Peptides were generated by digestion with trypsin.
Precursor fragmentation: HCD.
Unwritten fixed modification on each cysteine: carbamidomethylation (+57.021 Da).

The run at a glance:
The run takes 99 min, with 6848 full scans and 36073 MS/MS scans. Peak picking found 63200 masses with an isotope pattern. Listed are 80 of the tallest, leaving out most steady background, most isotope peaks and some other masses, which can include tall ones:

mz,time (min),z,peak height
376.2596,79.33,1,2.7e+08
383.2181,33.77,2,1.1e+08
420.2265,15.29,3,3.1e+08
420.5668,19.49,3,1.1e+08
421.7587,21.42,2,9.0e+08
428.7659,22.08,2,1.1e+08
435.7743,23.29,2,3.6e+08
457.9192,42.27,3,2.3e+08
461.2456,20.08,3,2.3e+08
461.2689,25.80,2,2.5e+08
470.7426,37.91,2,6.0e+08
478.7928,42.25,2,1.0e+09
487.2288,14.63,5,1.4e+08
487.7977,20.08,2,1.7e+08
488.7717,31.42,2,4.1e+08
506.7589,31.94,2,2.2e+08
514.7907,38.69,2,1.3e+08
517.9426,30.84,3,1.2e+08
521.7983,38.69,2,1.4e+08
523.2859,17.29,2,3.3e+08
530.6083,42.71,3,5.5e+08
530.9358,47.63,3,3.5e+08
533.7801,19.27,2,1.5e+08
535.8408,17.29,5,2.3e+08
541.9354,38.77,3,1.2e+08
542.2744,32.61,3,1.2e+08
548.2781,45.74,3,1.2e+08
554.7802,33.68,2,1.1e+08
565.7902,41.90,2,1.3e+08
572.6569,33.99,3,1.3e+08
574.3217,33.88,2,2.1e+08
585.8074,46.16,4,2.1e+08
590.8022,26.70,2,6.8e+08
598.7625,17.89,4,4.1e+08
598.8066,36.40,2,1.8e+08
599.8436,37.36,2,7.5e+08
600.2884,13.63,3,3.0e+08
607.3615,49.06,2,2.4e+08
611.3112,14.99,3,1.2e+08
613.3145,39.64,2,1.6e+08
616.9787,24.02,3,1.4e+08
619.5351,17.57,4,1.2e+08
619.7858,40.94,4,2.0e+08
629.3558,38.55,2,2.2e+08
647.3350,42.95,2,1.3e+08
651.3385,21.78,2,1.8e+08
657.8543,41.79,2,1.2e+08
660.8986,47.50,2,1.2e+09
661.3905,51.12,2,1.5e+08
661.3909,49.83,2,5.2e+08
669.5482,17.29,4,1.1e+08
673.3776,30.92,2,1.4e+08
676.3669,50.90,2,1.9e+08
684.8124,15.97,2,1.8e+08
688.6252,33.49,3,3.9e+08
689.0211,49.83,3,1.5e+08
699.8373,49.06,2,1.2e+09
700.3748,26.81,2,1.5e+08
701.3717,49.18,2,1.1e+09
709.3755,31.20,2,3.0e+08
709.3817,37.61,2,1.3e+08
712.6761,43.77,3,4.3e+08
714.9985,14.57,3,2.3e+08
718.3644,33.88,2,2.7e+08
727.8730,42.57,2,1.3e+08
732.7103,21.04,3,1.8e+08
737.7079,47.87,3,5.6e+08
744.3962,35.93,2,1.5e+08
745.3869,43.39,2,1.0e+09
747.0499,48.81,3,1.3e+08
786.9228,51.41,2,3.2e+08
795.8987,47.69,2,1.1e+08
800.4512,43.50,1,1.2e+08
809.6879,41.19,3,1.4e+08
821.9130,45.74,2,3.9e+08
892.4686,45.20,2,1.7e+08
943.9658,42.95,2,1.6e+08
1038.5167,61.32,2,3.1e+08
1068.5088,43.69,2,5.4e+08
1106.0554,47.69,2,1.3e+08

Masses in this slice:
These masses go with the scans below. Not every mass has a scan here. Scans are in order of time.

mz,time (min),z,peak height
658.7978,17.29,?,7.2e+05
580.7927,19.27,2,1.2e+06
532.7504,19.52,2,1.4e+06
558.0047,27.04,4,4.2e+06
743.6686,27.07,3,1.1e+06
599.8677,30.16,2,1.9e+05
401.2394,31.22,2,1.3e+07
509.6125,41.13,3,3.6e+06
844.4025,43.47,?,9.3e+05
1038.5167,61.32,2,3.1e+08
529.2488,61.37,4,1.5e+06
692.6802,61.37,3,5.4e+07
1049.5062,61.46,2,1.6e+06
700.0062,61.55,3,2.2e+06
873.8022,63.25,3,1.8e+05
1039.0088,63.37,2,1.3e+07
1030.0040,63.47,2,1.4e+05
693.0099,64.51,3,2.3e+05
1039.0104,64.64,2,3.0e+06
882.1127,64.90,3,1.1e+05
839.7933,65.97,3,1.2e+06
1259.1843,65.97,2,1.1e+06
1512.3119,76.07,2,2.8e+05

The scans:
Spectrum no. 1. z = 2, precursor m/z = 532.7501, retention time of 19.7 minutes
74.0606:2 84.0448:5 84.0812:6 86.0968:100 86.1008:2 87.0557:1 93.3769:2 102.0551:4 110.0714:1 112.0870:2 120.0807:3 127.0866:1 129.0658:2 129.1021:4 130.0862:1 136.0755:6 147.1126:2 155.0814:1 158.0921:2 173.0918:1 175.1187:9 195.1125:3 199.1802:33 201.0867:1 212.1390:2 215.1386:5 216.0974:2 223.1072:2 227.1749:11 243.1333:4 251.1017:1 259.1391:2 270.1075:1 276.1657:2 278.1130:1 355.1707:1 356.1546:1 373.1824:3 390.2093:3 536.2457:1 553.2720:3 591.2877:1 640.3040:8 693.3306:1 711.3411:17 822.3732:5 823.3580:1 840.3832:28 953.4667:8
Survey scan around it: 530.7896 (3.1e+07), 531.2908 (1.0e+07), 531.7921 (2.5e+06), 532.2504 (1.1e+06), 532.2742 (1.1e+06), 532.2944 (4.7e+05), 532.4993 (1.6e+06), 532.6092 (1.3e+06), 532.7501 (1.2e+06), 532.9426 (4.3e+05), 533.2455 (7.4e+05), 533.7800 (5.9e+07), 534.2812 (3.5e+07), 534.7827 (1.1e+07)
Assigned peaks: 175.1187 -> y1 +R, 693.3306 -> y5, 822.3732 -> y6 +E, 243.1333 -> b2 +EL, 158.0921 -> y1-NH3, 102.0551 -> a1, 215.1386 -> a2, 84.0448 -> imm(E-H2O), 86.0968 -> imm(L/I), 112.0870 -> imm(R-NH3)
Match: ELEM(+15.99)EEIR (0.50) or EIEEEIM(+15.99)R (0.10)

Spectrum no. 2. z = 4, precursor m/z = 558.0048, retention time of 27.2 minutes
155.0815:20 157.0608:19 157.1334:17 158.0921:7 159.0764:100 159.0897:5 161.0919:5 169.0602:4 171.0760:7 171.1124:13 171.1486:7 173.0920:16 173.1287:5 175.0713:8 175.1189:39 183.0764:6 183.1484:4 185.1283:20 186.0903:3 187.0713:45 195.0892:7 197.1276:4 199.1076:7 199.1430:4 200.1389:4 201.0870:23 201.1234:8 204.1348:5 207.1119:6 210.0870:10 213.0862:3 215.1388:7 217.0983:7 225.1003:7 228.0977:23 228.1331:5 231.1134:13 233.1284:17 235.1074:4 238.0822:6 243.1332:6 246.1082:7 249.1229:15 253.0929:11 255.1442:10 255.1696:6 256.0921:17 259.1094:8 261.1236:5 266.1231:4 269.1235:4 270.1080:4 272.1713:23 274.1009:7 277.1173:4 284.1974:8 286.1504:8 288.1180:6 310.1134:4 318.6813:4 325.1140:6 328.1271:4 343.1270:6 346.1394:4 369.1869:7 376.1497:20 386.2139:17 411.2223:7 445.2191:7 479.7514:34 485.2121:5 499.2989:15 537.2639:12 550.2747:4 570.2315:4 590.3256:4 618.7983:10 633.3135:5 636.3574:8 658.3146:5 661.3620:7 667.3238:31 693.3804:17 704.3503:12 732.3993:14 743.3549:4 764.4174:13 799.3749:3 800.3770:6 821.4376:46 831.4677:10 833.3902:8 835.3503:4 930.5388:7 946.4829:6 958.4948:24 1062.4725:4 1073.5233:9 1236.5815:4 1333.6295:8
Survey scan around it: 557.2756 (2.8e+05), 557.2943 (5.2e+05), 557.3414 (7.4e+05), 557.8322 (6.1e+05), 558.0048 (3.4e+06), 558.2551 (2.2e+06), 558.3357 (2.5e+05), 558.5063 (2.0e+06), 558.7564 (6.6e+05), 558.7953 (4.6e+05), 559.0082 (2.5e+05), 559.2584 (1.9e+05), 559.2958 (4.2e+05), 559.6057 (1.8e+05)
Assigned peaks: 175.1189 -> y1 +R, 272.1713 -> y2 +P, 386.2139 -> y3 +N, 499.2989 -> y4 +I, 636.3574 -> y5 +H, 318.6813 -> y5(2+), 693.3804 -> y6 +G, 764.4174 -> y7 +A, 821.4376 -> y8 +G, 411.2223 -> y8(2+), 958.4948 -> y9 +H, 479.7514 -> y9(2+), 1073.5233 -> y10 +D, 537.2639 -> y10(2+), 1236.5815 -> y11 +Y, 618.7983 -> y11(2+), 1333.6295 -> y12 +P, 667.3238 -> y12(2+), 445.2191 -> y12(3+), 187.0713 -> b2 +DA, 274.1009 -> b3 +S, 158.0921 -> y1-NH3, 255.1442 -> y2-NH3, 369.1869 -> y3-NH3, 658.3146 -> y12-H2O(2+), 169.0602 -> b2-H2O, 256.0921 -> b3-H2O, 343.1270 -> b4-H2O, 159.0764 -> a2, 246.1082 -> a3, 157.0608 -> SS-H2O internal, 173.0920 -> AE-CO internal, 175.0713 -> SS internal, 183.0764 -> AE-H2O internal, 195.0892 -> HG internal, 199.1076 -> TP internal, 200.1389 -> IN-CO internal, 201.0870 -> AE internal, 207.1119 -> FS-CO internal, 217.0983 -> FS-H2O internal, 225.1003 -> DH-CO internal, 228.1331 -> IN internal, 233.1284 -> PY-CO internal, 235.1074 -> FS internal, 249.1229 -> EF-CO internal, 253.0929 -> DH internal, 259.1094 -> EF-H2O internal, 261.1236 -> PY internal, 266.1231 -> HGA internal, 270.1080 -> SAE-H2O internal, 277.1173 -> EF internal, 288.1180 -> SAE internal, 310.1134 -> DHG internal, 376.1497 -> PYD internal, 570.2315 -> PYDHG internal
Match: DASSAEFSTPYDHGAGHINPR (0.99)
Likely also present: VALEACVQAR (2+), giving 171.1124 -> b2, 284.1974 -> b3, 633.3135 -> y5, 704.3503 -> y6, 833.3902 -> y7, 946.4829 -> y8

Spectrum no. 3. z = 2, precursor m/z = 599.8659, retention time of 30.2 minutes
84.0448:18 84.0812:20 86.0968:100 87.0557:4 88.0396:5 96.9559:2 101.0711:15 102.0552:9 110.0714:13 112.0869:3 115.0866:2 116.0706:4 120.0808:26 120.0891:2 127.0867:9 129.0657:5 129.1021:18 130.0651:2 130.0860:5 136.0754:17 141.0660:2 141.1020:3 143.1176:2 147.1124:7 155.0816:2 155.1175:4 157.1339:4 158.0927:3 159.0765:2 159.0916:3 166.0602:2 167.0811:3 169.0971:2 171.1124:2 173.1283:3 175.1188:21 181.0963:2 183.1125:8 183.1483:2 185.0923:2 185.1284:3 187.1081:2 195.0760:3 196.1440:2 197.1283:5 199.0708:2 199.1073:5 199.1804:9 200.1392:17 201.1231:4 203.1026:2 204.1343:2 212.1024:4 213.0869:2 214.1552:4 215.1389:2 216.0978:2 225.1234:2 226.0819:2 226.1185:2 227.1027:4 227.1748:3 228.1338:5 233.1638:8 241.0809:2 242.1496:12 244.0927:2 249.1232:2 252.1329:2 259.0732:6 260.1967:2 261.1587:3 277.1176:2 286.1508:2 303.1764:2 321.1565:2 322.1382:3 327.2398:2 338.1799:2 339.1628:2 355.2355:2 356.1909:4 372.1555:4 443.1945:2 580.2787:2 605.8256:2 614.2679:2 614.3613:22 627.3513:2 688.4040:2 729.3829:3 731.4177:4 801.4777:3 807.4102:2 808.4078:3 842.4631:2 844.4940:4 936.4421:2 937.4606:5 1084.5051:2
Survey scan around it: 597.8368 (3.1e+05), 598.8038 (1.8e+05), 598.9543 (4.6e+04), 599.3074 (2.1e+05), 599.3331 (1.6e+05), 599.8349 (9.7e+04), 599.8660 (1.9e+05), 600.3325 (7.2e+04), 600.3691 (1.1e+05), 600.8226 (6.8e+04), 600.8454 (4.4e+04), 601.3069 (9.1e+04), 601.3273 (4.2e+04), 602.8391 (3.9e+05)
Assigned peaks: 175.1188 -> y1 +R, 731.4177 -> y6, 844.4940 -> y7 +I, 129.0657 -> b2 +AG, 242.1496 -> b3 +I, 355.2355 -> b4 +I, 158.0927 -> y1-NH3, 627.3513 -> y5-NH3, 101.0711 -> a2, 214.1552 -> a3, 327.2398 -> a4, 84.0448 -> imm(Q-NH3), 86.0968 -> imm(L/I), 112.0869 -> imm(R-NH3)
Match: AGIIISQAK(+43.01)VR (0.35)

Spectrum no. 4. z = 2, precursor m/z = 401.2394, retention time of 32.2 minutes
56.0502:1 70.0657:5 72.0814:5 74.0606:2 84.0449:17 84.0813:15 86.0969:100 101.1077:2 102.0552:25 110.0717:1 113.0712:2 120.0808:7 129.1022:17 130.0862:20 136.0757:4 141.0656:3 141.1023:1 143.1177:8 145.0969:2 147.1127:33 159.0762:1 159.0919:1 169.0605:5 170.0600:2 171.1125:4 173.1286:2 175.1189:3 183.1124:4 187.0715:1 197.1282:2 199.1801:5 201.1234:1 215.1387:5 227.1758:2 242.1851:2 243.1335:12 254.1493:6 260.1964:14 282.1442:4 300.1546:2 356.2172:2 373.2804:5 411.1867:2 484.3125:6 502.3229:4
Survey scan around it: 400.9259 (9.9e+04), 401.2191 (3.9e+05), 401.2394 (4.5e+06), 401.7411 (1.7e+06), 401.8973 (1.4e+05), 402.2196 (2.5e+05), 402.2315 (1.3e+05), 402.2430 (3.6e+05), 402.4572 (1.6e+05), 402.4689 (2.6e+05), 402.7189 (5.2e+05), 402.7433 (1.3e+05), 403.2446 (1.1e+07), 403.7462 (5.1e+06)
Assigned peaks: 147.1127 -> y1 +K, 260.1964 -> y2 +L, 373.2804 -> y3 +L, 502.3229 -> y4 +E, 187.0715 -> b2 +EG, 300.1546 -> b3 +L, 129.1022 -> y1-H2O, 130.0862 -> y1-NH3, 242.1851 -> y2-H2O, 484.3125 -> y4-H2O, 169.0605 -> b2-H2O, 282.1442 -> b3-H2O, 411.1867 -> b4-H2O, 102.0552 -> a1, 159.0762 -> a2, 143.1177 -> GL-CO internal, 171.1125 -> GL internal, 199.1801 -> LL-CO internal, 215.1387 -> LE-CO internal, 227.1758 -> LL internal, 243.1335 -> LE internal, 356.2172 -> LEL internal, 84.0449 -> imm(E-H2O), 84.0813 -> imm(K-NH3), 86.0969 -> imm(L/I), 101.1077 -> imm(K)
Match: EGLELLK (0.80)

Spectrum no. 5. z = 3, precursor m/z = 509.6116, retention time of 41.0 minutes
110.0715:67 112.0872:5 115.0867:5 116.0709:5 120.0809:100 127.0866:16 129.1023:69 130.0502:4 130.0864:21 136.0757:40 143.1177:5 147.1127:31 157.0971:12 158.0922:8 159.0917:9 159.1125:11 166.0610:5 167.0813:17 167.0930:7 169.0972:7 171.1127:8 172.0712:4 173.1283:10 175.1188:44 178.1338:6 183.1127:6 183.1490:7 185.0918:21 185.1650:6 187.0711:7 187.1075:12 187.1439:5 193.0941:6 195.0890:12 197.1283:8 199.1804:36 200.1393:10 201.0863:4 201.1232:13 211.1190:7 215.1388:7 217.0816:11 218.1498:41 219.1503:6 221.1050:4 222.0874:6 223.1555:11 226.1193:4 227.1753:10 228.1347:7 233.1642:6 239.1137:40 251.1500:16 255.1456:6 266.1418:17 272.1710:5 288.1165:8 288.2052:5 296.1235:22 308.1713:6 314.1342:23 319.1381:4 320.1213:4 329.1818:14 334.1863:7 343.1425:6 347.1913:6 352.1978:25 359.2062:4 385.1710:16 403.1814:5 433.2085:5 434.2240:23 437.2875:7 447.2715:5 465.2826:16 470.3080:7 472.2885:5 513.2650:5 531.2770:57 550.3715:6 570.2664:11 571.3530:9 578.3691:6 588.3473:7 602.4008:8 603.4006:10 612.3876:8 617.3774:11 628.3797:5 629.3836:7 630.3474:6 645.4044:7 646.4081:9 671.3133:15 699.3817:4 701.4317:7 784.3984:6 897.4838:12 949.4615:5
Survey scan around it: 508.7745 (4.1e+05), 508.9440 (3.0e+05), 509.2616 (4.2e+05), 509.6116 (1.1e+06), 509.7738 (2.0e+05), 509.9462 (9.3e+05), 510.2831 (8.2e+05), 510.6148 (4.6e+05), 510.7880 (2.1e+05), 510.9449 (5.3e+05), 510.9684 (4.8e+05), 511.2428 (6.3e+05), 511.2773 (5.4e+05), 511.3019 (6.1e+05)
Assigned peaks: 147.1127 -> y1 +K, 218.1498 -> y2 +A, 347.1913 -> y3 +E, 434.2240 -> y4 +S, 531.2770 -> y5 +P, 266.1418 -> y5(2+), 630.3474 -> y6 +V, 949.4615 -> y9 +GFD, 227.1753 -> b2 +LL, 465.2826 -> b4 +TH, 578.3691 -> b5 +L, 897.4838 -> b8 +GFD, 129.1023 -> y1-H2O, 130.0864 -> y1-NH3, 200.1393 -> y2-H2O, 201.1232 -> y2-NH3, 329.1818 -> y3-H2O, 513.2650 -> y5-H2O, 447.2715 -> b4-H2O, 617.3774 -> b6-H2O, 199.1804 -> a2, 437.2875 -> a4, 550.3715 -> a5, 288.1165 -> SEA internal, 296.1235 -> PSE-H2O internal, 308.1713 -> HLG internal, 314.1342 -> PSE internal, 320.1213 -> GFD internal, 334.1863 -> LTH-H2O internal, 352.1978 -> LTH internal, 385.1710 -> PSEA internal, 433.2085 -> LGFD internal, 110.0715 -> imm(H), 120.0809 -> imm(F)
Match: LLTHLGFDVPSEAK (0.99)

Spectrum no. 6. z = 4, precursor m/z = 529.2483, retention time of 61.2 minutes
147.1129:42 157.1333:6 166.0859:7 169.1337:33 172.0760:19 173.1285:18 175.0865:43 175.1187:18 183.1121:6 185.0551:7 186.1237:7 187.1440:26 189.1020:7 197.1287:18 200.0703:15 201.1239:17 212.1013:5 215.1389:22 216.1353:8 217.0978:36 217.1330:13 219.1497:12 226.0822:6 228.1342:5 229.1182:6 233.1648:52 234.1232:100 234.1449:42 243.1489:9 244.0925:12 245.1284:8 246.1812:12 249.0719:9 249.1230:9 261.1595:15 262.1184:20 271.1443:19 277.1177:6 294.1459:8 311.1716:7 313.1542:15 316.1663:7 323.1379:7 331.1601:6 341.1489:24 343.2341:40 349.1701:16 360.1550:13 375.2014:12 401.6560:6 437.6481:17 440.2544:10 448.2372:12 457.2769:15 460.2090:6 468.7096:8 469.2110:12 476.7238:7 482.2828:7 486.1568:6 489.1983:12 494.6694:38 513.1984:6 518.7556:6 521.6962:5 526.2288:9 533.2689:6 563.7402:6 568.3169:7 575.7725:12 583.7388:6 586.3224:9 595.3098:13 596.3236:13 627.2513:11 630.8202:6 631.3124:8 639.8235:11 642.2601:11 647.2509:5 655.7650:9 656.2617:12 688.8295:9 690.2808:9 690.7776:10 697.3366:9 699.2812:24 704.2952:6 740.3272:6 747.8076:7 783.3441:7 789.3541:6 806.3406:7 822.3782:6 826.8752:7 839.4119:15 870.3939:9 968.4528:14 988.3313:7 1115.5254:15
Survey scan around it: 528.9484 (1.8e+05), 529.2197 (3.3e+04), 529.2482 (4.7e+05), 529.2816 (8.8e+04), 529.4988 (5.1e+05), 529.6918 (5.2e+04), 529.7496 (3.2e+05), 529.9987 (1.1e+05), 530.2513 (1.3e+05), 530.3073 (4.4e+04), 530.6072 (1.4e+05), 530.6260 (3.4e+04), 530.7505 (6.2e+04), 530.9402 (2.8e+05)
Assigned peaks: no ion series assigned
Match: unassigned

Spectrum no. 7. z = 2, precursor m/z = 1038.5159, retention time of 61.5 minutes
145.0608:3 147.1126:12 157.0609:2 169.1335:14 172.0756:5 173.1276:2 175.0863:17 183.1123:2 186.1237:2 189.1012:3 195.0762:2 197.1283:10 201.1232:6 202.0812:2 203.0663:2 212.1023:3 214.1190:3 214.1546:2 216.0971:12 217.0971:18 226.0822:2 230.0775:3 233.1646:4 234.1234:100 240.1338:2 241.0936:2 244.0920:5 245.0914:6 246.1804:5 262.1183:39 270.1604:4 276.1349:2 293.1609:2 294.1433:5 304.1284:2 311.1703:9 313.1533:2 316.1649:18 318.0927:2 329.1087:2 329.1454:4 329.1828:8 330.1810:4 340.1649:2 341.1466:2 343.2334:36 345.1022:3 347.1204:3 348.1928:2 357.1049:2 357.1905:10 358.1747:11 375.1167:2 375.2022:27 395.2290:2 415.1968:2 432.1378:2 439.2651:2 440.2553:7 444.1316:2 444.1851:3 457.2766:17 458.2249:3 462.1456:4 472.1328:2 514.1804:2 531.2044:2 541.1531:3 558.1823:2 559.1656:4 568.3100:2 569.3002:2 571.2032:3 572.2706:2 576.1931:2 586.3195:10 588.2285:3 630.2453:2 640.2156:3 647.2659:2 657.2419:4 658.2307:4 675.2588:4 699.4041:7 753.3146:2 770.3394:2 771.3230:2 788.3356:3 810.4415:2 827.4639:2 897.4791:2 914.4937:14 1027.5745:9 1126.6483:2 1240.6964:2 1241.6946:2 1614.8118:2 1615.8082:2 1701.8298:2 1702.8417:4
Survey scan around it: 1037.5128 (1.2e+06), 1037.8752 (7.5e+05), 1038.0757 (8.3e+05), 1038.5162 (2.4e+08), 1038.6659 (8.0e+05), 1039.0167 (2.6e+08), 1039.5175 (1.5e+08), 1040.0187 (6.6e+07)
Assigned peaks: 147.1126 -> y1 +K, 246.1804 -> y2 +V, 343.2334 -> y3 +P, 457.2766 -> y4 +N, 586.3195 -> y5 +E, 699.4041 -> y6 +I, 827.4639 -> y7 +Q, 914.4937 -> y8 +S, 1027.5745 -> y9 +I, 1126.6483 -> y10 +V, 1240.6964 -> y11 +N, 1701.8298 -> y16, 262.1183 -> b2 +NF, 375.2022 -> b3 +L, 439.2651 -> y4-H2O, 568.3100 -> y5-H2O, 810.4415 -> y7-NH3, 245.0914 -> b2-NH3, 357.1905 -> b3-H2O, 358.1747 -> b3-NH3, 234.1234 -> a2, 145.0608 -> SG internal, 169.1335 -> PV-CO internal, 173.1276 -> LS-CO internal, 183.1123 -> LS-H2O internal, 186.1237 -> NV-CO internal, 197.1283 -> PV internal, 201.1232 -> LS internal, 202.0812 -> DN-CO internal, 203.0663 -> SD internal, 212.1023 -> NP internal, 214.1190 -> NV internal, 216.0971 -> SQ internal, 226.0822 -> EN-H2O internal, 230.0775 -> DN internal, 244.0920 -> EN internal, 311.1703 -> NPV internal, 318.0927 -> SDD internal, 329.1454 -> DNV internal, 329.1828 -> ISQ internal, 330.1810 -> FLS-H2O internal, 341.1466 -> ENP internal, 345.1022 -> DDN internal, 347.1204 -> SGSD internal, 348.1928 -> FLS internal, 375.1167 -> GSDD internal, 432.1378 -> SDDN internal, 458.2249 -> SQIE internal, 1241.6946 -> y11 13C, 1702.8417 -> y16 13C
Match: NFLSGSDDNVISQIENPVK (0.99)

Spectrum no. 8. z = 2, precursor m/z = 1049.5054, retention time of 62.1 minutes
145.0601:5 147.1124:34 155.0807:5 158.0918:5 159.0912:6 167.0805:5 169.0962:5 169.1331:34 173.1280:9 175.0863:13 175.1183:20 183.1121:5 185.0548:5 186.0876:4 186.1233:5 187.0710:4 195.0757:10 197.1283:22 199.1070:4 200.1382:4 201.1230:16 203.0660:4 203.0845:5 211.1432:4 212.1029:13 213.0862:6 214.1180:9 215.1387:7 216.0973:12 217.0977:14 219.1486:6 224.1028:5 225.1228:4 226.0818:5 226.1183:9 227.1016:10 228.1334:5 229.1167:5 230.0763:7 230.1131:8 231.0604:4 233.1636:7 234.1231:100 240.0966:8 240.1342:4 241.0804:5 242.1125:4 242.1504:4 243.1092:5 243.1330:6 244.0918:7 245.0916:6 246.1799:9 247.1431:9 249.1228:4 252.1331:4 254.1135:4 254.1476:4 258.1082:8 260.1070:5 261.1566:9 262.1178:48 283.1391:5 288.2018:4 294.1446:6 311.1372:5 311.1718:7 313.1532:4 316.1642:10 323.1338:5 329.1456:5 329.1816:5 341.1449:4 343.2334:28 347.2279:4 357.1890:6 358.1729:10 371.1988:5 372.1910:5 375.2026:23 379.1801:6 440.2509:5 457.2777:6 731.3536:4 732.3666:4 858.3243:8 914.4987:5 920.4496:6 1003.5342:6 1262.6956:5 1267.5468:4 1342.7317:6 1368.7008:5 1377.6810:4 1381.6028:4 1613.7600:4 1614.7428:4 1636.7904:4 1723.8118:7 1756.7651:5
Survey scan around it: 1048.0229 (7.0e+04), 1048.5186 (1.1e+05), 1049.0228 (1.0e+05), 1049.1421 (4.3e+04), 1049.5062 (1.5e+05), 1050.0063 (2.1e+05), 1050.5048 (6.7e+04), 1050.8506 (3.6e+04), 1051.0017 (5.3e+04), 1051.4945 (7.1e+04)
Against scan 7, this peptide measures about 21.98 Da heavier. Recurring here: scan 7's b2, b3, y1, y2, y3, y4 and y8. Moved by the same mass: that scan's y16 to 1723.8118.
Assigned peaks: 147.1124 -> y1 +K, 246.1799 -> y2 +V, 343.2334 -> y3 +P, 457.2777 -> y4 +N, 914.4987 -> y8, 1377.6810 -> y12, 1636.7904 -> y15 +GSD, 1723.8118 -> y16 +S, 262.1178 -> b2 +NF, 375.2026 -> b3 +L, 858.3243 -> b8, 440.2509 -> y4-NH3, 245.0916 -> b2-NH3, 357.1890 -> b3-H2O, 358.1729 -> b3-NH3, 1381.6028 -> b13-H2O, 234.1231 -> a2, 311.1718 -> NPV internal, 323.1338 -> ENP-H2O internal, 329.1816 -> ISQ internal, 341.1449 -> ENP internal
Match: NFLSGSDDNVISQIENPVK plus a sodium ion in place of a proton (+21.982 Da), site not determined (0.90)

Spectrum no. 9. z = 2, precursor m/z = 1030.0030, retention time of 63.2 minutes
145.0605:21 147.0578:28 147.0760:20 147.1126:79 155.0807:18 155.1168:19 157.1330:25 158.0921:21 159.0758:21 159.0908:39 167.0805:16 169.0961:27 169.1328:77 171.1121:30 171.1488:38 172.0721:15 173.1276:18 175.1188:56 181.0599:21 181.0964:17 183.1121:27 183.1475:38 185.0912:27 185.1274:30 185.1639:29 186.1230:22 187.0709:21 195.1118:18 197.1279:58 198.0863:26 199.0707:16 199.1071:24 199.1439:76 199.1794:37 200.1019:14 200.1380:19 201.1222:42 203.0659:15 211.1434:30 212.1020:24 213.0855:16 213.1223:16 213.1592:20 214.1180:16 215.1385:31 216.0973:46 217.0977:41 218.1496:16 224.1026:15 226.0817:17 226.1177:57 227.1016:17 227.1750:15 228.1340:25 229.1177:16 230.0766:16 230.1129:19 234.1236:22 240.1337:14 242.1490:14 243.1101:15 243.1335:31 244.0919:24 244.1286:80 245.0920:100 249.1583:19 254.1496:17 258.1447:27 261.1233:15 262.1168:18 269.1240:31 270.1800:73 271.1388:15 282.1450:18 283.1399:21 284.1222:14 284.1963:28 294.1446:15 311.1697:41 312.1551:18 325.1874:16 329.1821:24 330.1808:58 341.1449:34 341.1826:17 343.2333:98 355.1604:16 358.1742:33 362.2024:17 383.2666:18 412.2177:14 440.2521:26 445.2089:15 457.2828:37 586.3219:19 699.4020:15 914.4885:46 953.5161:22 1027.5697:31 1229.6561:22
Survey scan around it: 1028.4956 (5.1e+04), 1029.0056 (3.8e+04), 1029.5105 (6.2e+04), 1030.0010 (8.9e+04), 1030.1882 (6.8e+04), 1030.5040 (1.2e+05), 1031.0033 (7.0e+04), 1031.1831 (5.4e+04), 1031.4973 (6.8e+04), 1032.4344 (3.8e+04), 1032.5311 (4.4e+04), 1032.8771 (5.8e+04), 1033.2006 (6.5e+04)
Relative to scan 7, the neutral mass is about 17.03 Da lighter. Recurring here: scan 7's y1, y3, y4, y5, y6, y8 and y9. Moved by the same mass: that scan's b2 to 245.0920, b3 to 358.1742.
Assigned peaks: 147.1126 -> y1 +K, 343.2333 -> y3 +PV, 457.2828 -> y4 +N, 586.3219 -> y5 +E, 699.4020 -> y6 +I, 914.4885 -> y8 +SQ, 1027.5697 -> y9 +I, 245.0920 -> b2 +N(-17.03)F, 358.1742 -> b3 +L, 445.2089 -> b4 +S, 440.2521 -> y4-NH3, 341.1449 -> b3-NH3, 217.0977 -> a2, 330.1808 -> a3, 240.1337 -> LSG-H2O internal, 258.1447 -> LSG internal, 311.1697 -> NPV internal, 329.1821 -> ISQ internal
Match: N(-17.03)FLSGSDDNVISQIENPVK (0.70)

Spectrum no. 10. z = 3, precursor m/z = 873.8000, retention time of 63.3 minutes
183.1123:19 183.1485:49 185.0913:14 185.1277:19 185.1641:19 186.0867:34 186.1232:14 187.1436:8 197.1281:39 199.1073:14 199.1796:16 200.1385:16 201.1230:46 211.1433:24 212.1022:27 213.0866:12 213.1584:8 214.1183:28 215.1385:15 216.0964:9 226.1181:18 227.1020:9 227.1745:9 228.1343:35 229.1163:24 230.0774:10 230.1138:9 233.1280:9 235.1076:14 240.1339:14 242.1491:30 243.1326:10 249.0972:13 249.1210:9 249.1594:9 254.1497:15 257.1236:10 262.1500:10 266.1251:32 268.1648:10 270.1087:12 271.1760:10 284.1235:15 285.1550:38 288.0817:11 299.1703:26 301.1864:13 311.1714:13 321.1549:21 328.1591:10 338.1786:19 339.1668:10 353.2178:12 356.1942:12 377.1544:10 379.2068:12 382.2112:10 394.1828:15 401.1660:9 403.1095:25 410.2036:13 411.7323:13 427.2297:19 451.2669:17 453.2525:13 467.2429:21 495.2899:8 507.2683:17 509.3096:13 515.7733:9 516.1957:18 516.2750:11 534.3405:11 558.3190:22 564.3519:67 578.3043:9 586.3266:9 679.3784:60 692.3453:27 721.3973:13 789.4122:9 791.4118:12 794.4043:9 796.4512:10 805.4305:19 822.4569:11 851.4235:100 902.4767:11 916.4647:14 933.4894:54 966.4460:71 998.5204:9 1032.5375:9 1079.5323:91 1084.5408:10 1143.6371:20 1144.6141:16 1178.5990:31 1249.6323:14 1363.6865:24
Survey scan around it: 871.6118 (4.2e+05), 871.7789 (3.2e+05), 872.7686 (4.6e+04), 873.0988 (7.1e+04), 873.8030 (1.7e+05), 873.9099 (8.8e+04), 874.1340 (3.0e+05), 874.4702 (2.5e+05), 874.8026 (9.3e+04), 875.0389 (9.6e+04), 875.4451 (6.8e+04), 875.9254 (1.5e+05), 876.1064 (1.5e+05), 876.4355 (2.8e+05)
Assigned peaks: 338.1786 -> y2 +YR, 451.2669 -> y3 +I, 564.3519 -> y4 +I, 679.3784 -> y5 +D, 794.4043 -> y6 +D, 851.4235 -> y7 +G, 966.4460 -> y8 +D, 1079.5323 -> y9 +I, 1178.5990 -> y10 +V, 1249.6323 -> y11 +A, 1363.6865 -> y12 +N, 242.1491 -> b3 +AAV, 356.1942 -> b4 +N, 427.2297 -> b5 +A, 805.4305 -> b8 +LQH, 933.4894 -> b9 +Q, 467.2429 -> b9(2+), 515.7733 -> b10(2+) +P, 1143.6371 -> b11 +I, 721.3973 -> b14(2+) +INA, 321.1549 -> y2-NH3, 339.1668 -> b4-NH3, 410.2036 -> b5-NH3, 916.4647 -> b9-NH3, 507.2683 -> b10-NH3(2+), 285.1550 -> AVN internal, 288.0817 -> DGD internal, 299.1703 -> NAL internal, 379.2068 -> LQH internal, 394.1828 -> QHQ internal, 401.1660 -> IDGD internal, 403.1095 -> DGDD internal, 509.3096 -> PIINA internal, 516.2750 -> b10(2+) 13C
Match: AAVNALQHQPIINAVIDGDDIIYR (0.99)

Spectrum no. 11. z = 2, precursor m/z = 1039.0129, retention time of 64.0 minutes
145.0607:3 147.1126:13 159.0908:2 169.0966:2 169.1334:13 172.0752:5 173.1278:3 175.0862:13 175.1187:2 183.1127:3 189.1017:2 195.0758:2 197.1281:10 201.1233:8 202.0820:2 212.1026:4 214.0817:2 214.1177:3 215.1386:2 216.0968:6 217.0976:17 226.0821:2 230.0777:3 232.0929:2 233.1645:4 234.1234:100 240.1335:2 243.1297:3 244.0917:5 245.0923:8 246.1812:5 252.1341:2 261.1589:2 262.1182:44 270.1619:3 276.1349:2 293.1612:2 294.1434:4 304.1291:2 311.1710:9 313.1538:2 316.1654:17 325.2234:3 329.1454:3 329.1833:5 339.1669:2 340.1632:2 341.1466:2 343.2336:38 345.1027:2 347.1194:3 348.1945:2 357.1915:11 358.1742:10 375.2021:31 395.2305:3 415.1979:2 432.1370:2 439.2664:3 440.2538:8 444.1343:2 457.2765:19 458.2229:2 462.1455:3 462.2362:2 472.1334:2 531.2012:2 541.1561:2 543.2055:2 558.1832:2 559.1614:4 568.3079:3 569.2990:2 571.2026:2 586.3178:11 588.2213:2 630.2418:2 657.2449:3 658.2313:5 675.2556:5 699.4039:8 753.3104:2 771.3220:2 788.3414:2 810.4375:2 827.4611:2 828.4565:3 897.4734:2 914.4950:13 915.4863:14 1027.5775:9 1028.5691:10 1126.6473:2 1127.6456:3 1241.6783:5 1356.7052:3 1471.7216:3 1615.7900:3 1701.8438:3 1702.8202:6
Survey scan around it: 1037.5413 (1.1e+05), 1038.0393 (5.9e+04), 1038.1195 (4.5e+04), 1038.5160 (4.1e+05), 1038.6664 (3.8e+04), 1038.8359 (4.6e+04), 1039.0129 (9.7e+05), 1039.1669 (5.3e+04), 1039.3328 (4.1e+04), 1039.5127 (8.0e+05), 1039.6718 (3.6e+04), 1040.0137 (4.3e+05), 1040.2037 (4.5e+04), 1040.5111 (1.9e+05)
Relative to scan 7, this peptide measures about 0.99 Da heavier. Recurring here: that scan's y3, y4, y5, y6, y7, y8, y9 and y10. Moved by the same mass: scan 7's y11 to 1241.6783, y16 to 1702.8202.
Assigned peaks: 147.1126 -> y1 +K, 246.1812 -> y2 +V, 343.2336 -> y3 +P, 457.2765 -> y4 +N, 586.3178 -> y5 +E, 699.4039 -> y6 +I, 827.4611 -> y7 +Q, 914.4950 -> y8 +S, 1027.5775 -> y9 +I, 1126.6473 -> y10 +V, 1241.6783 -> y11 +N(+0.98), 1356.7052 -> y12 +D, 1471.7216 -> y13 +D, 1615.7900 -> y15 +GS, 1702.8202 -> y16 +S, 262.1182 -> b2 +NF, 375.2021 -> b3 +L, 462.2362 -> b4 +S, 325.2234 -> y3-H2O, 439.2664 -> y4-H2O, 440.2538 -> y4-NH3, 568.3079 -> y5-H2O, 810.4375 -> y7-NH3, 897.4734 -> y8-NH3, 245.0923 -> b2-NH3, 357.1915 -> b3-H2O, 358.1742 -> b3-NH3, 234.1234 -> a2, 145.0607 -> SG internal, 169.1334 -> PV-CO internal, 173.1278 -> LS-CO internal, 183.1127 -> LS-H2O internal, 197.1281 -> PV internal, 201.1233 -> LS internal, 212.1026 -> NP internal, 214.0817 -> SGS-H2O internal, 216.0968 -> SQ internal, 226.0821 -> EN-H2O internal, 232.0929 -> SGS internal, 233.1645 -> FL-CO internal, 244.0917 -> EN internal, 261.1589 -> FL internal, 311.1710 -> NPV internal, 329.1833 -> ISQ internal, 341.1466 -> ENP internal, 347.1194 -> SGSD internal, 348.1945 -> FLS internal, 458.2229 -> SQIE internal, 1127.6456 -> y10 13C
Match: NFLSGSDDN(+0.98)VISQIENPVK (0.95)

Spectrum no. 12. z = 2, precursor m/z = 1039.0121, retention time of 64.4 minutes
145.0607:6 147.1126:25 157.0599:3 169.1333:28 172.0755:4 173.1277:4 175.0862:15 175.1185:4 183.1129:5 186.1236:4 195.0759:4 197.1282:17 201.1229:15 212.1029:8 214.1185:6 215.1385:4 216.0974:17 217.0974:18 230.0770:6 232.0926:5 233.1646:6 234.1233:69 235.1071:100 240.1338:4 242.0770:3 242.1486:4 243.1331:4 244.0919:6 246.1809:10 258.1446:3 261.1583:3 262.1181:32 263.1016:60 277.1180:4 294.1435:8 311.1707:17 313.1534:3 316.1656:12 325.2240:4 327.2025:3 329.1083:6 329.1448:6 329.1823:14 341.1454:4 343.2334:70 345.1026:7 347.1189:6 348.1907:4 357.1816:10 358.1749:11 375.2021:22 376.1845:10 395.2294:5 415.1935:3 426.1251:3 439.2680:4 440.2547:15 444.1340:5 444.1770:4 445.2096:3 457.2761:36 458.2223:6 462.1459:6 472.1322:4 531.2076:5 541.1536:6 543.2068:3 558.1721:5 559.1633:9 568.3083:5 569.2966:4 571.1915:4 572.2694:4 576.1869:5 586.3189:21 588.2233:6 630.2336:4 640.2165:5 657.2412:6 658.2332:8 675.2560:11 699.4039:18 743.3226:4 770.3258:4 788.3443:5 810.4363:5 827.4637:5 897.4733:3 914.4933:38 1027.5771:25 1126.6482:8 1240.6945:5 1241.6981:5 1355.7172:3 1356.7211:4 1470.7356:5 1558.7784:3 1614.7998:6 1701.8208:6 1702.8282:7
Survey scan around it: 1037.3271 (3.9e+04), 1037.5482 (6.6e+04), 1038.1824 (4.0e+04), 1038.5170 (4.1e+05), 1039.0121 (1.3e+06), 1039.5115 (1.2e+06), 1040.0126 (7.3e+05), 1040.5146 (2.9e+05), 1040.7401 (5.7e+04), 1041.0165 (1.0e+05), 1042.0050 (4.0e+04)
Same precursor as scan 11 and at about the same time. A modification may sit on another residue here, which would move the fragments between the two sites. Shared peaks include scan 11's y3, y4, y5, y6, y7, y8, y9 and y10.
Assigned peaks: 147.1126 -> y1 +K, 246.1809 -> y2 +V, 343.2334 -> y3 +P, 457.2761 -> y4 +N, 586.3189 -> y5 +E, 699.4039 -> y6 +I, 827.4637 -> y7 +Q, 914.4933 -> y8 +S, 1027.5771 -> y9 +I, 1126.6482 -> y10 +V, 1240.6945 -> y11 +N, 1355.7172 -> y12 +D, 1470.7356 -> y13 +D, 1614.7998 -> y15 +GS, 1701.8208 -> y16 +S, 263.1016 -> b2 +N(+0.98)F, 376.1845 -> b3 +L, 325.2240 -> y3-H2O, 439.2680 -> y4-H2O, 440.2547 -> y4-NH3, 568.3083 -> y5-H2O, 569.2966 -> y5-NH3, 810.4363 -> y7-NH3, 897.4733 -> y8-NH3, 358.1749 -> b3-H2O, 445.2096 -> b4-H2O, 235.1071 -> a2, 348.1907 -> a3, 145.0607 -> SG internal, 169.1333 -> PV-CO internal, 173.1277 -> LS-CO internal, 183.1129 -> LS-H2O internal, 186.1236 -> NV-CO internal, 197.1282 -> PV internal, 201.1229 -> LS internal, 212.1029 -> NP internal, 214.1185 -> NV internal, 215.1385 -> IE-CO internal, 216.0974 -> SQ internal, 230.0770 -> DN internal, 232.0926 -> SGS internal, 233.1646 -> FL-CO internal, 240.1338 -> LSG-H2O internal, 242.1486 -> QI internal, 243.1331 -> IE internal, 244.0919 -> EN internal, 258.1446 -> LSG internal, 261.1583 -> FL internal, 311.1707 -> NPV internal, 327.2025 -> NVI internal, 329.1448 -> DNV internal, 329.1823 -> ISQ internal, 341.1454 -> ENP internal, 345.1026 -> DDN internal, 347.1189 -> SGSD internal, 458.2223 -> SQIE internal, 1241.6981 -> y11 13C, 1356.7211 -> y12 13C, 1702.8282 -> y16 13C
Match: N(+0.98)FLSGSDDNVISQIENPVK (0.65) or NFLSGSDDNVISQIENPVK selected as M+1 (0.30)

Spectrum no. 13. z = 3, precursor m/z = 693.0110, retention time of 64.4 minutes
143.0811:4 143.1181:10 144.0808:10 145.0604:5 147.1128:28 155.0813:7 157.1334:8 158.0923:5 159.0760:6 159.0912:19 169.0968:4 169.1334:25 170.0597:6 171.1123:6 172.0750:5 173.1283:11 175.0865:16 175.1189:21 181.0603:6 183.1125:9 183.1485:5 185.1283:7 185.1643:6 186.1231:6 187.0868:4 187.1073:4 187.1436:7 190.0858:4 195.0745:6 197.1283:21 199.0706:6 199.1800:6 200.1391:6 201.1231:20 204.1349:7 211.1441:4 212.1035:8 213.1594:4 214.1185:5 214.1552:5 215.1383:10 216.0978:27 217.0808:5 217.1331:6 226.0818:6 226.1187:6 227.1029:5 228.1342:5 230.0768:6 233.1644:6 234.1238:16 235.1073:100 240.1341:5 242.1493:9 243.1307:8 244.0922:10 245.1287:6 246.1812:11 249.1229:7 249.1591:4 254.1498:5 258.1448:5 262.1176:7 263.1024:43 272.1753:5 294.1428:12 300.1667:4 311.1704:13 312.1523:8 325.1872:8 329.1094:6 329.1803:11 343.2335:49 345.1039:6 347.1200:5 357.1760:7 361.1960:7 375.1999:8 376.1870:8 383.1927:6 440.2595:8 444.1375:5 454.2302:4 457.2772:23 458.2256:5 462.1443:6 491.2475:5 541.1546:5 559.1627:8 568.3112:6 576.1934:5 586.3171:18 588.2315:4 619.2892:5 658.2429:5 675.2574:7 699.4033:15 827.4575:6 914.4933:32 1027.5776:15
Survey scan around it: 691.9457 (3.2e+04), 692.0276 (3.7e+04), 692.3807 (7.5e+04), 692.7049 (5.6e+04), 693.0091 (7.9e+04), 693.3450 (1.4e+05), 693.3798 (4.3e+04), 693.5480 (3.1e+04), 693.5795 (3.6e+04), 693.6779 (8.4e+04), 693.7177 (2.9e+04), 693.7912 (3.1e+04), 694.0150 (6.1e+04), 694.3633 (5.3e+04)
Same neutral mass as scan 11, at another charge and at about the same time. A modification may sit on another residue here, which would move the fragments between the two sites. Shared peaks include scan 11's y2, y3, y4, y5, y6, y7, y8 and y9.
Assigned peaks: 147.1128 -> y1 +K, 246.1812 -> y2 +V, 343.2335 -> y3 +P, 457.2772 -> y4 +N, 586.3171 -> y5 +E, 699.4033 -> y6 +I, 827.4575 -> y7 +Q, 914.4933 -> y8 +S, 1027.5776 -> y9 +I, 263.1024 -> b2 +N(+0.98)F, 376.1870 -> b3 +L, 568.3112 -> y5-H2O, 235.1073 -> a2, 240.1341 -> LSG-H2O internal, 258.1448 -> LSG internal, 311.1704 -> NPV internal, 329.1803 -> ISQ internal, 345.1039 -> DDN internal, 347.1200 -> SGSD internal, 357.1760 -> IEN internal, 454.2302 -> IENP internal, 458.2256 -> SQIE internal
Match: N(+0.98)FLSGSDDNVISQIENPVK (0.80) or NFLSGSDDNVISQIENPVK selected as M+1 (0.10) or NFLSGSDDN(+0.98)VISQIENPVK (0.05)

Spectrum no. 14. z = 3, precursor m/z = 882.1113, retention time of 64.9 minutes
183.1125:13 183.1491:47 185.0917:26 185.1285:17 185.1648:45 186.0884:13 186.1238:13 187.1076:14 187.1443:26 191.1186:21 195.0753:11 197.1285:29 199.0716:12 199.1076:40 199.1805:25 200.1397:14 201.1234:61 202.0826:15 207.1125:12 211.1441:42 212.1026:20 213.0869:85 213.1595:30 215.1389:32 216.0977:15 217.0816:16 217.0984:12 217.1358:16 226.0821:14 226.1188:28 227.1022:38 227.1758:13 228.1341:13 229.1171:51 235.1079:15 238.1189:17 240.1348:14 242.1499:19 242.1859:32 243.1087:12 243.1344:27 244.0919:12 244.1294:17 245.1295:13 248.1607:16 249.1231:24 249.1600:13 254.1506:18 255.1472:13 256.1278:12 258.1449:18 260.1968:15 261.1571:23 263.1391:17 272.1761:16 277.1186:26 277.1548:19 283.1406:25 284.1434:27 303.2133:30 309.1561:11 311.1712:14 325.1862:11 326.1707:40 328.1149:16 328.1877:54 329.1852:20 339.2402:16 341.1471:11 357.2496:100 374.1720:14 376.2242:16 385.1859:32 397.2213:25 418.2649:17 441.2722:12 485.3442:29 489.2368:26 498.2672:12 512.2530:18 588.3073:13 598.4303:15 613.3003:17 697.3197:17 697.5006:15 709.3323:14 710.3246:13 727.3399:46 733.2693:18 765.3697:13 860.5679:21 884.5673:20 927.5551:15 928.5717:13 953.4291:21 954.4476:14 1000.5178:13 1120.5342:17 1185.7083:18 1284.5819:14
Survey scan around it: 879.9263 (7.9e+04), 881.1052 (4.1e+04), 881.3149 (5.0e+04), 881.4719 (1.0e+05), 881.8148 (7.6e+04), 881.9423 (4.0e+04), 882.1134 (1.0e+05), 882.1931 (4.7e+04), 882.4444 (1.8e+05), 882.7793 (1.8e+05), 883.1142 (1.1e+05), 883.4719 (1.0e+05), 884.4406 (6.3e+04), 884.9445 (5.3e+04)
Assigned peaks: 260.1968 -> y2 +IK, 357.2496 -> y3 +P, 485.3442 -> y4 +K, 598.4303 -> y5 +L, 697.5006 -> y6 +V, 860.5679 -> y7 +Y, 1185.7083 -> y10 +PDL, 199.1076 -> b2 +TP, 385.1859 -> b3 +W, 498.2672 -> b4 +L, 613.3003 -> b5 +D, 727.3399 -> b6 +N, 953.4291 -> b8 +PE, 242.1859 -> y2-H2O, 339.2402 -> y3-H2O, 709.3323 -> b6-H2O, 710.3246 -> b6-NH3
Match: TPWLDNPEFEDDPDLYVLKPIK (0.50) or TPWIDNPEFEDDPDLYVLKPIK (0.50)

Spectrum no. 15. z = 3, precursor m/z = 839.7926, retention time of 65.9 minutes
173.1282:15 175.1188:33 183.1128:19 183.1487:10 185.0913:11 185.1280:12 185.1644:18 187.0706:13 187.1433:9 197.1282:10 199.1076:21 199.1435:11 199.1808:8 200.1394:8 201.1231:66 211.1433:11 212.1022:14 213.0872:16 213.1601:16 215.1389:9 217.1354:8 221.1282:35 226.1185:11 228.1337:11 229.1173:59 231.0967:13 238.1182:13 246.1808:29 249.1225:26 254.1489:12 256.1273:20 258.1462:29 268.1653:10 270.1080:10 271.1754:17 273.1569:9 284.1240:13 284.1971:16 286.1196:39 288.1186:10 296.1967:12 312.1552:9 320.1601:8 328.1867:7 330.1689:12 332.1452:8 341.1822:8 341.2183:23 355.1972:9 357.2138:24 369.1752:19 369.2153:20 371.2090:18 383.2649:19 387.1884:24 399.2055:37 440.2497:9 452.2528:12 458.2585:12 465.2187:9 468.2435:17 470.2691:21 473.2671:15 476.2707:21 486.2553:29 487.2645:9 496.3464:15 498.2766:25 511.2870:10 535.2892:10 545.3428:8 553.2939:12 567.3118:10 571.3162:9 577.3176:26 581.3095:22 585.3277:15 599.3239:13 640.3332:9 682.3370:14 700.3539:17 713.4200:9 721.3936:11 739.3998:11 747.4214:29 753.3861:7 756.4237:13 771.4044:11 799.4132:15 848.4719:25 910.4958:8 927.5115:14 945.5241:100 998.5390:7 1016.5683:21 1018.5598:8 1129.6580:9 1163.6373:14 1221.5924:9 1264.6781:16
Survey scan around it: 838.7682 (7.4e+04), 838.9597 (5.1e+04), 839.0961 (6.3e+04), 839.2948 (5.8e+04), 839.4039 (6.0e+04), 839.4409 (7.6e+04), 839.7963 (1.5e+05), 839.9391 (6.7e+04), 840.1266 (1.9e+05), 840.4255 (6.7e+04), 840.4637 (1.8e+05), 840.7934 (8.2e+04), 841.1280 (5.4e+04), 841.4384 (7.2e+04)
Assigned peaks: 246.1808 -> y2 +VK, 476.2707 -> y4 +TE, 577.3176 -> y5 +T, 747.4214 -> y7 +GL, 848.4719 -> y8 +T, 945.5241 -> y9 +P, 473.2671 -> y9(2+), 1016.5683 -> y10 +A, 1163.6373 -> y11 +F, 1264.6781 -> y12 +T, 229.1173 -> b2 +VE, 330.1689 -> b3 +T, 387.1884 -> b4 +G, 486.2553 -> b5 +V, 585.3277 -> b6 +V, 756.4237 -> b7 +K(+43.01), 910.4958 -> b9 +PG, 357.2138 -> y3-H2O, 458.2585 -> y4-H2O, 927.5115 -> y9-H2O, 998.5390 -> y10-H2O, 312.1552 -> b3-H2O, 369.1752 -> b4-H2O, 468.2435 -> b5-H2O, 567.3118 -> b6-H2O, 739.3998 -> b7-NH3, 201.1231 -> a2, 238.1182 -> PTG-H2O internal, 256.1273 -> PTG internal, 258.1462 -> TGV internal, 270.1080 -> ETG-H2O internal, 286.1196 -> PGM internal, 288.1186 -> ETG internal, 320.1601 -> TFA internal, 332.1452 -> TTE internal, 369.2153 -> PTGL internal, 399.2055 -> PGML internal, 498.2766 -> PGMLV internal, 599.3239 -> PGMLVT internal
Match: VETGVVK(+43.01)PGMLVTFAPTGLTTEVK (0.90)

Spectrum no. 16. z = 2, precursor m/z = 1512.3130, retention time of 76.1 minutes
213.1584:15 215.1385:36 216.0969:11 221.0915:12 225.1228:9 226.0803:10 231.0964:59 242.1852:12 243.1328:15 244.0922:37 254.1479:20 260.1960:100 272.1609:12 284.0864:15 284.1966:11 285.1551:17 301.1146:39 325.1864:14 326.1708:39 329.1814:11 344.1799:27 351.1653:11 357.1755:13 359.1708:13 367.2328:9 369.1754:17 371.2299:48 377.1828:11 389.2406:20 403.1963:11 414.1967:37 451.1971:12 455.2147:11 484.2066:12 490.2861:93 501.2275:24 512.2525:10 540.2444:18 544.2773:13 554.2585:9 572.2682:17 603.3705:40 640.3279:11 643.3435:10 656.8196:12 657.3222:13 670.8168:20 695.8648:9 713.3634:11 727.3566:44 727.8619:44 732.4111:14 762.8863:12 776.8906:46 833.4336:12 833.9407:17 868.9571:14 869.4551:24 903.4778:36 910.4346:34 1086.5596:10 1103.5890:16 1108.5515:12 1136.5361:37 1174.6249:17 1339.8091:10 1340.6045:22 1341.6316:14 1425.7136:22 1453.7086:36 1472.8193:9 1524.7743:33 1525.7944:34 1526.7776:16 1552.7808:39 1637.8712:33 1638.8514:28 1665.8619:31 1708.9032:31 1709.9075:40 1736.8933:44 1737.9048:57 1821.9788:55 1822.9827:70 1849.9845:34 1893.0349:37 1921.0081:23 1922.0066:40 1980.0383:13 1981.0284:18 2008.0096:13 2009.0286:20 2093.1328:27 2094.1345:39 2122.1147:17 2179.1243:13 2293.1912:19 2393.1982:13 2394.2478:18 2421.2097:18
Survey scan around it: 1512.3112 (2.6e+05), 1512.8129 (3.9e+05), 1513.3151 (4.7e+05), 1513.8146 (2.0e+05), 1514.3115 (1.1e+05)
Assigned peaks: 260.1960 -> y2 +LK, 389.2406 -> y3 +E, 490.2861 -> y4 +T, 603.3705 -> y5 +I, 732.4111 -> y6 +E, 903.4778 -> y8 +GN, 1103.5890 -> y10 +SL, 1174.6249 -> y11 +A, 221.0915 -> b2 +YG, 540.2444 -> b5 +FTA, 910.4346 -> b8 +VDR, 1136.5361 -> b10 +PE, 1453.7086 -> b13 +GFL, 1552.7808 -> b14 +V, 776.8906 -> b14(2+), 1665.8619 -> b15 +L, 833.4336 -> b15(2+), 1736.8933 -> b16 +A, 868.9571 -> b16(2+), 1849.9845 -> b17 +I, 1921.0081 -> b18 +A, 242.1852 -> y2-H2O, 371.2299 -> y3-H2O, 1086.5596 -> y10-NH3, 451.1971 -> b4-H2O, 512.2525 -> a5, 1425.7136 -> a13, 1524.7743 -> a14, 1637.8712 -> a15, 1708.9032 -> a16, 1821.9788 -> a17, 1893.0349 -> a18, 254.1479 -> TAV-H2O internal, 272.1609 -> TAV internal, 284.1966 -> VLA internal, 285.1551 -> LGN internal, 301.1146 -> GNE internal, 326.1708 -> EIT-H2O internal, 329.1814 -> ASLG internal, 344.1799 -> EIT internal, 357.1755 -> NEI internal, 377.1828 -> GFTA internal, 414.1967 -> LGNE internal, 544.2773 -> PEGFL internal, 643.3435 -> PEGFLV internal, 833.9407 -> b15(2+) 13C, 869.4551 -> b16(2+) 13C, 1709.9075 -> a16 13C, 1737.9048 -> b16 13C, 1822.9827 -> a17 13C, 1922.0066 -> b18 13C
Match: YGFTAVDRPEGFLVLAIASLGNEITELK (0.99)

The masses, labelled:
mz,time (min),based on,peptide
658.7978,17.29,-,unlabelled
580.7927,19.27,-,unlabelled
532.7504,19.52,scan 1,ELEM(+15.99)EEIR (uncertain)
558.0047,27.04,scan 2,DASSAEFSTPYDHGAGHINPR
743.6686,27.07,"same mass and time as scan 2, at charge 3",DASSAEFSTPYDHGAGHINPR
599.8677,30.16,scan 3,AGIIISQAK(+43.01)VR (only a guess)
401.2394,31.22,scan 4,EGLELLK (uncertain)
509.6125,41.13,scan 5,LLTHLGFDVPSEAK
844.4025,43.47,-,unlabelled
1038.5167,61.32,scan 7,NFLSGSDDNVISQIENPVK
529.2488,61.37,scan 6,unlabelled
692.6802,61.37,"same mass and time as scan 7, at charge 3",NFLSGSDDNVISQIENPVK
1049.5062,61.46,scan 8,NFLSGSDDNVISQIENPVK with a sodium ion in place of a proton (+21.982 Da); the site is not settled
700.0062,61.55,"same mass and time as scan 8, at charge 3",NFLSGSDDNVISQIENPVK with a sodium ion in place of a proton (+21.982 Da); the site is not settled
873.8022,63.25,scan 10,AAVNALQHQPIINAVIDGDDIIYR
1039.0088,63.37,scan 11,NFLSGSDDN(+0.98)VISQIENPVK
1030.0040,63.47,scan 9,N(-17.03)FLSGSDDNVISQIENPVK (uncertain)
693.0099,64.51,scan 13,N(+0.98)FLSGSDDNVISQIENPVK (modification uncertain)
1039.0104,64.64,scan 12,N(+0.98)FLSGSDDNVISQIENPVK (uncertain)
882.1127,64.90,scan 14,TPWLDNPEFEDDPDLYVLKPIK (I or L uncertain)
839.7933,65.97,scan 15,VETGVVK(+43.01)PGMLVTFAPTGLTTEVK
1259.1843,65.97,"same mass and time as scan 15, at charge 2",VETGVVK(+43.01)PGMLVTFAPTGLTTEVK
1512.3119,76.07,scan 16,YGFTAVDRPEGFLVLAIASLGNEITELK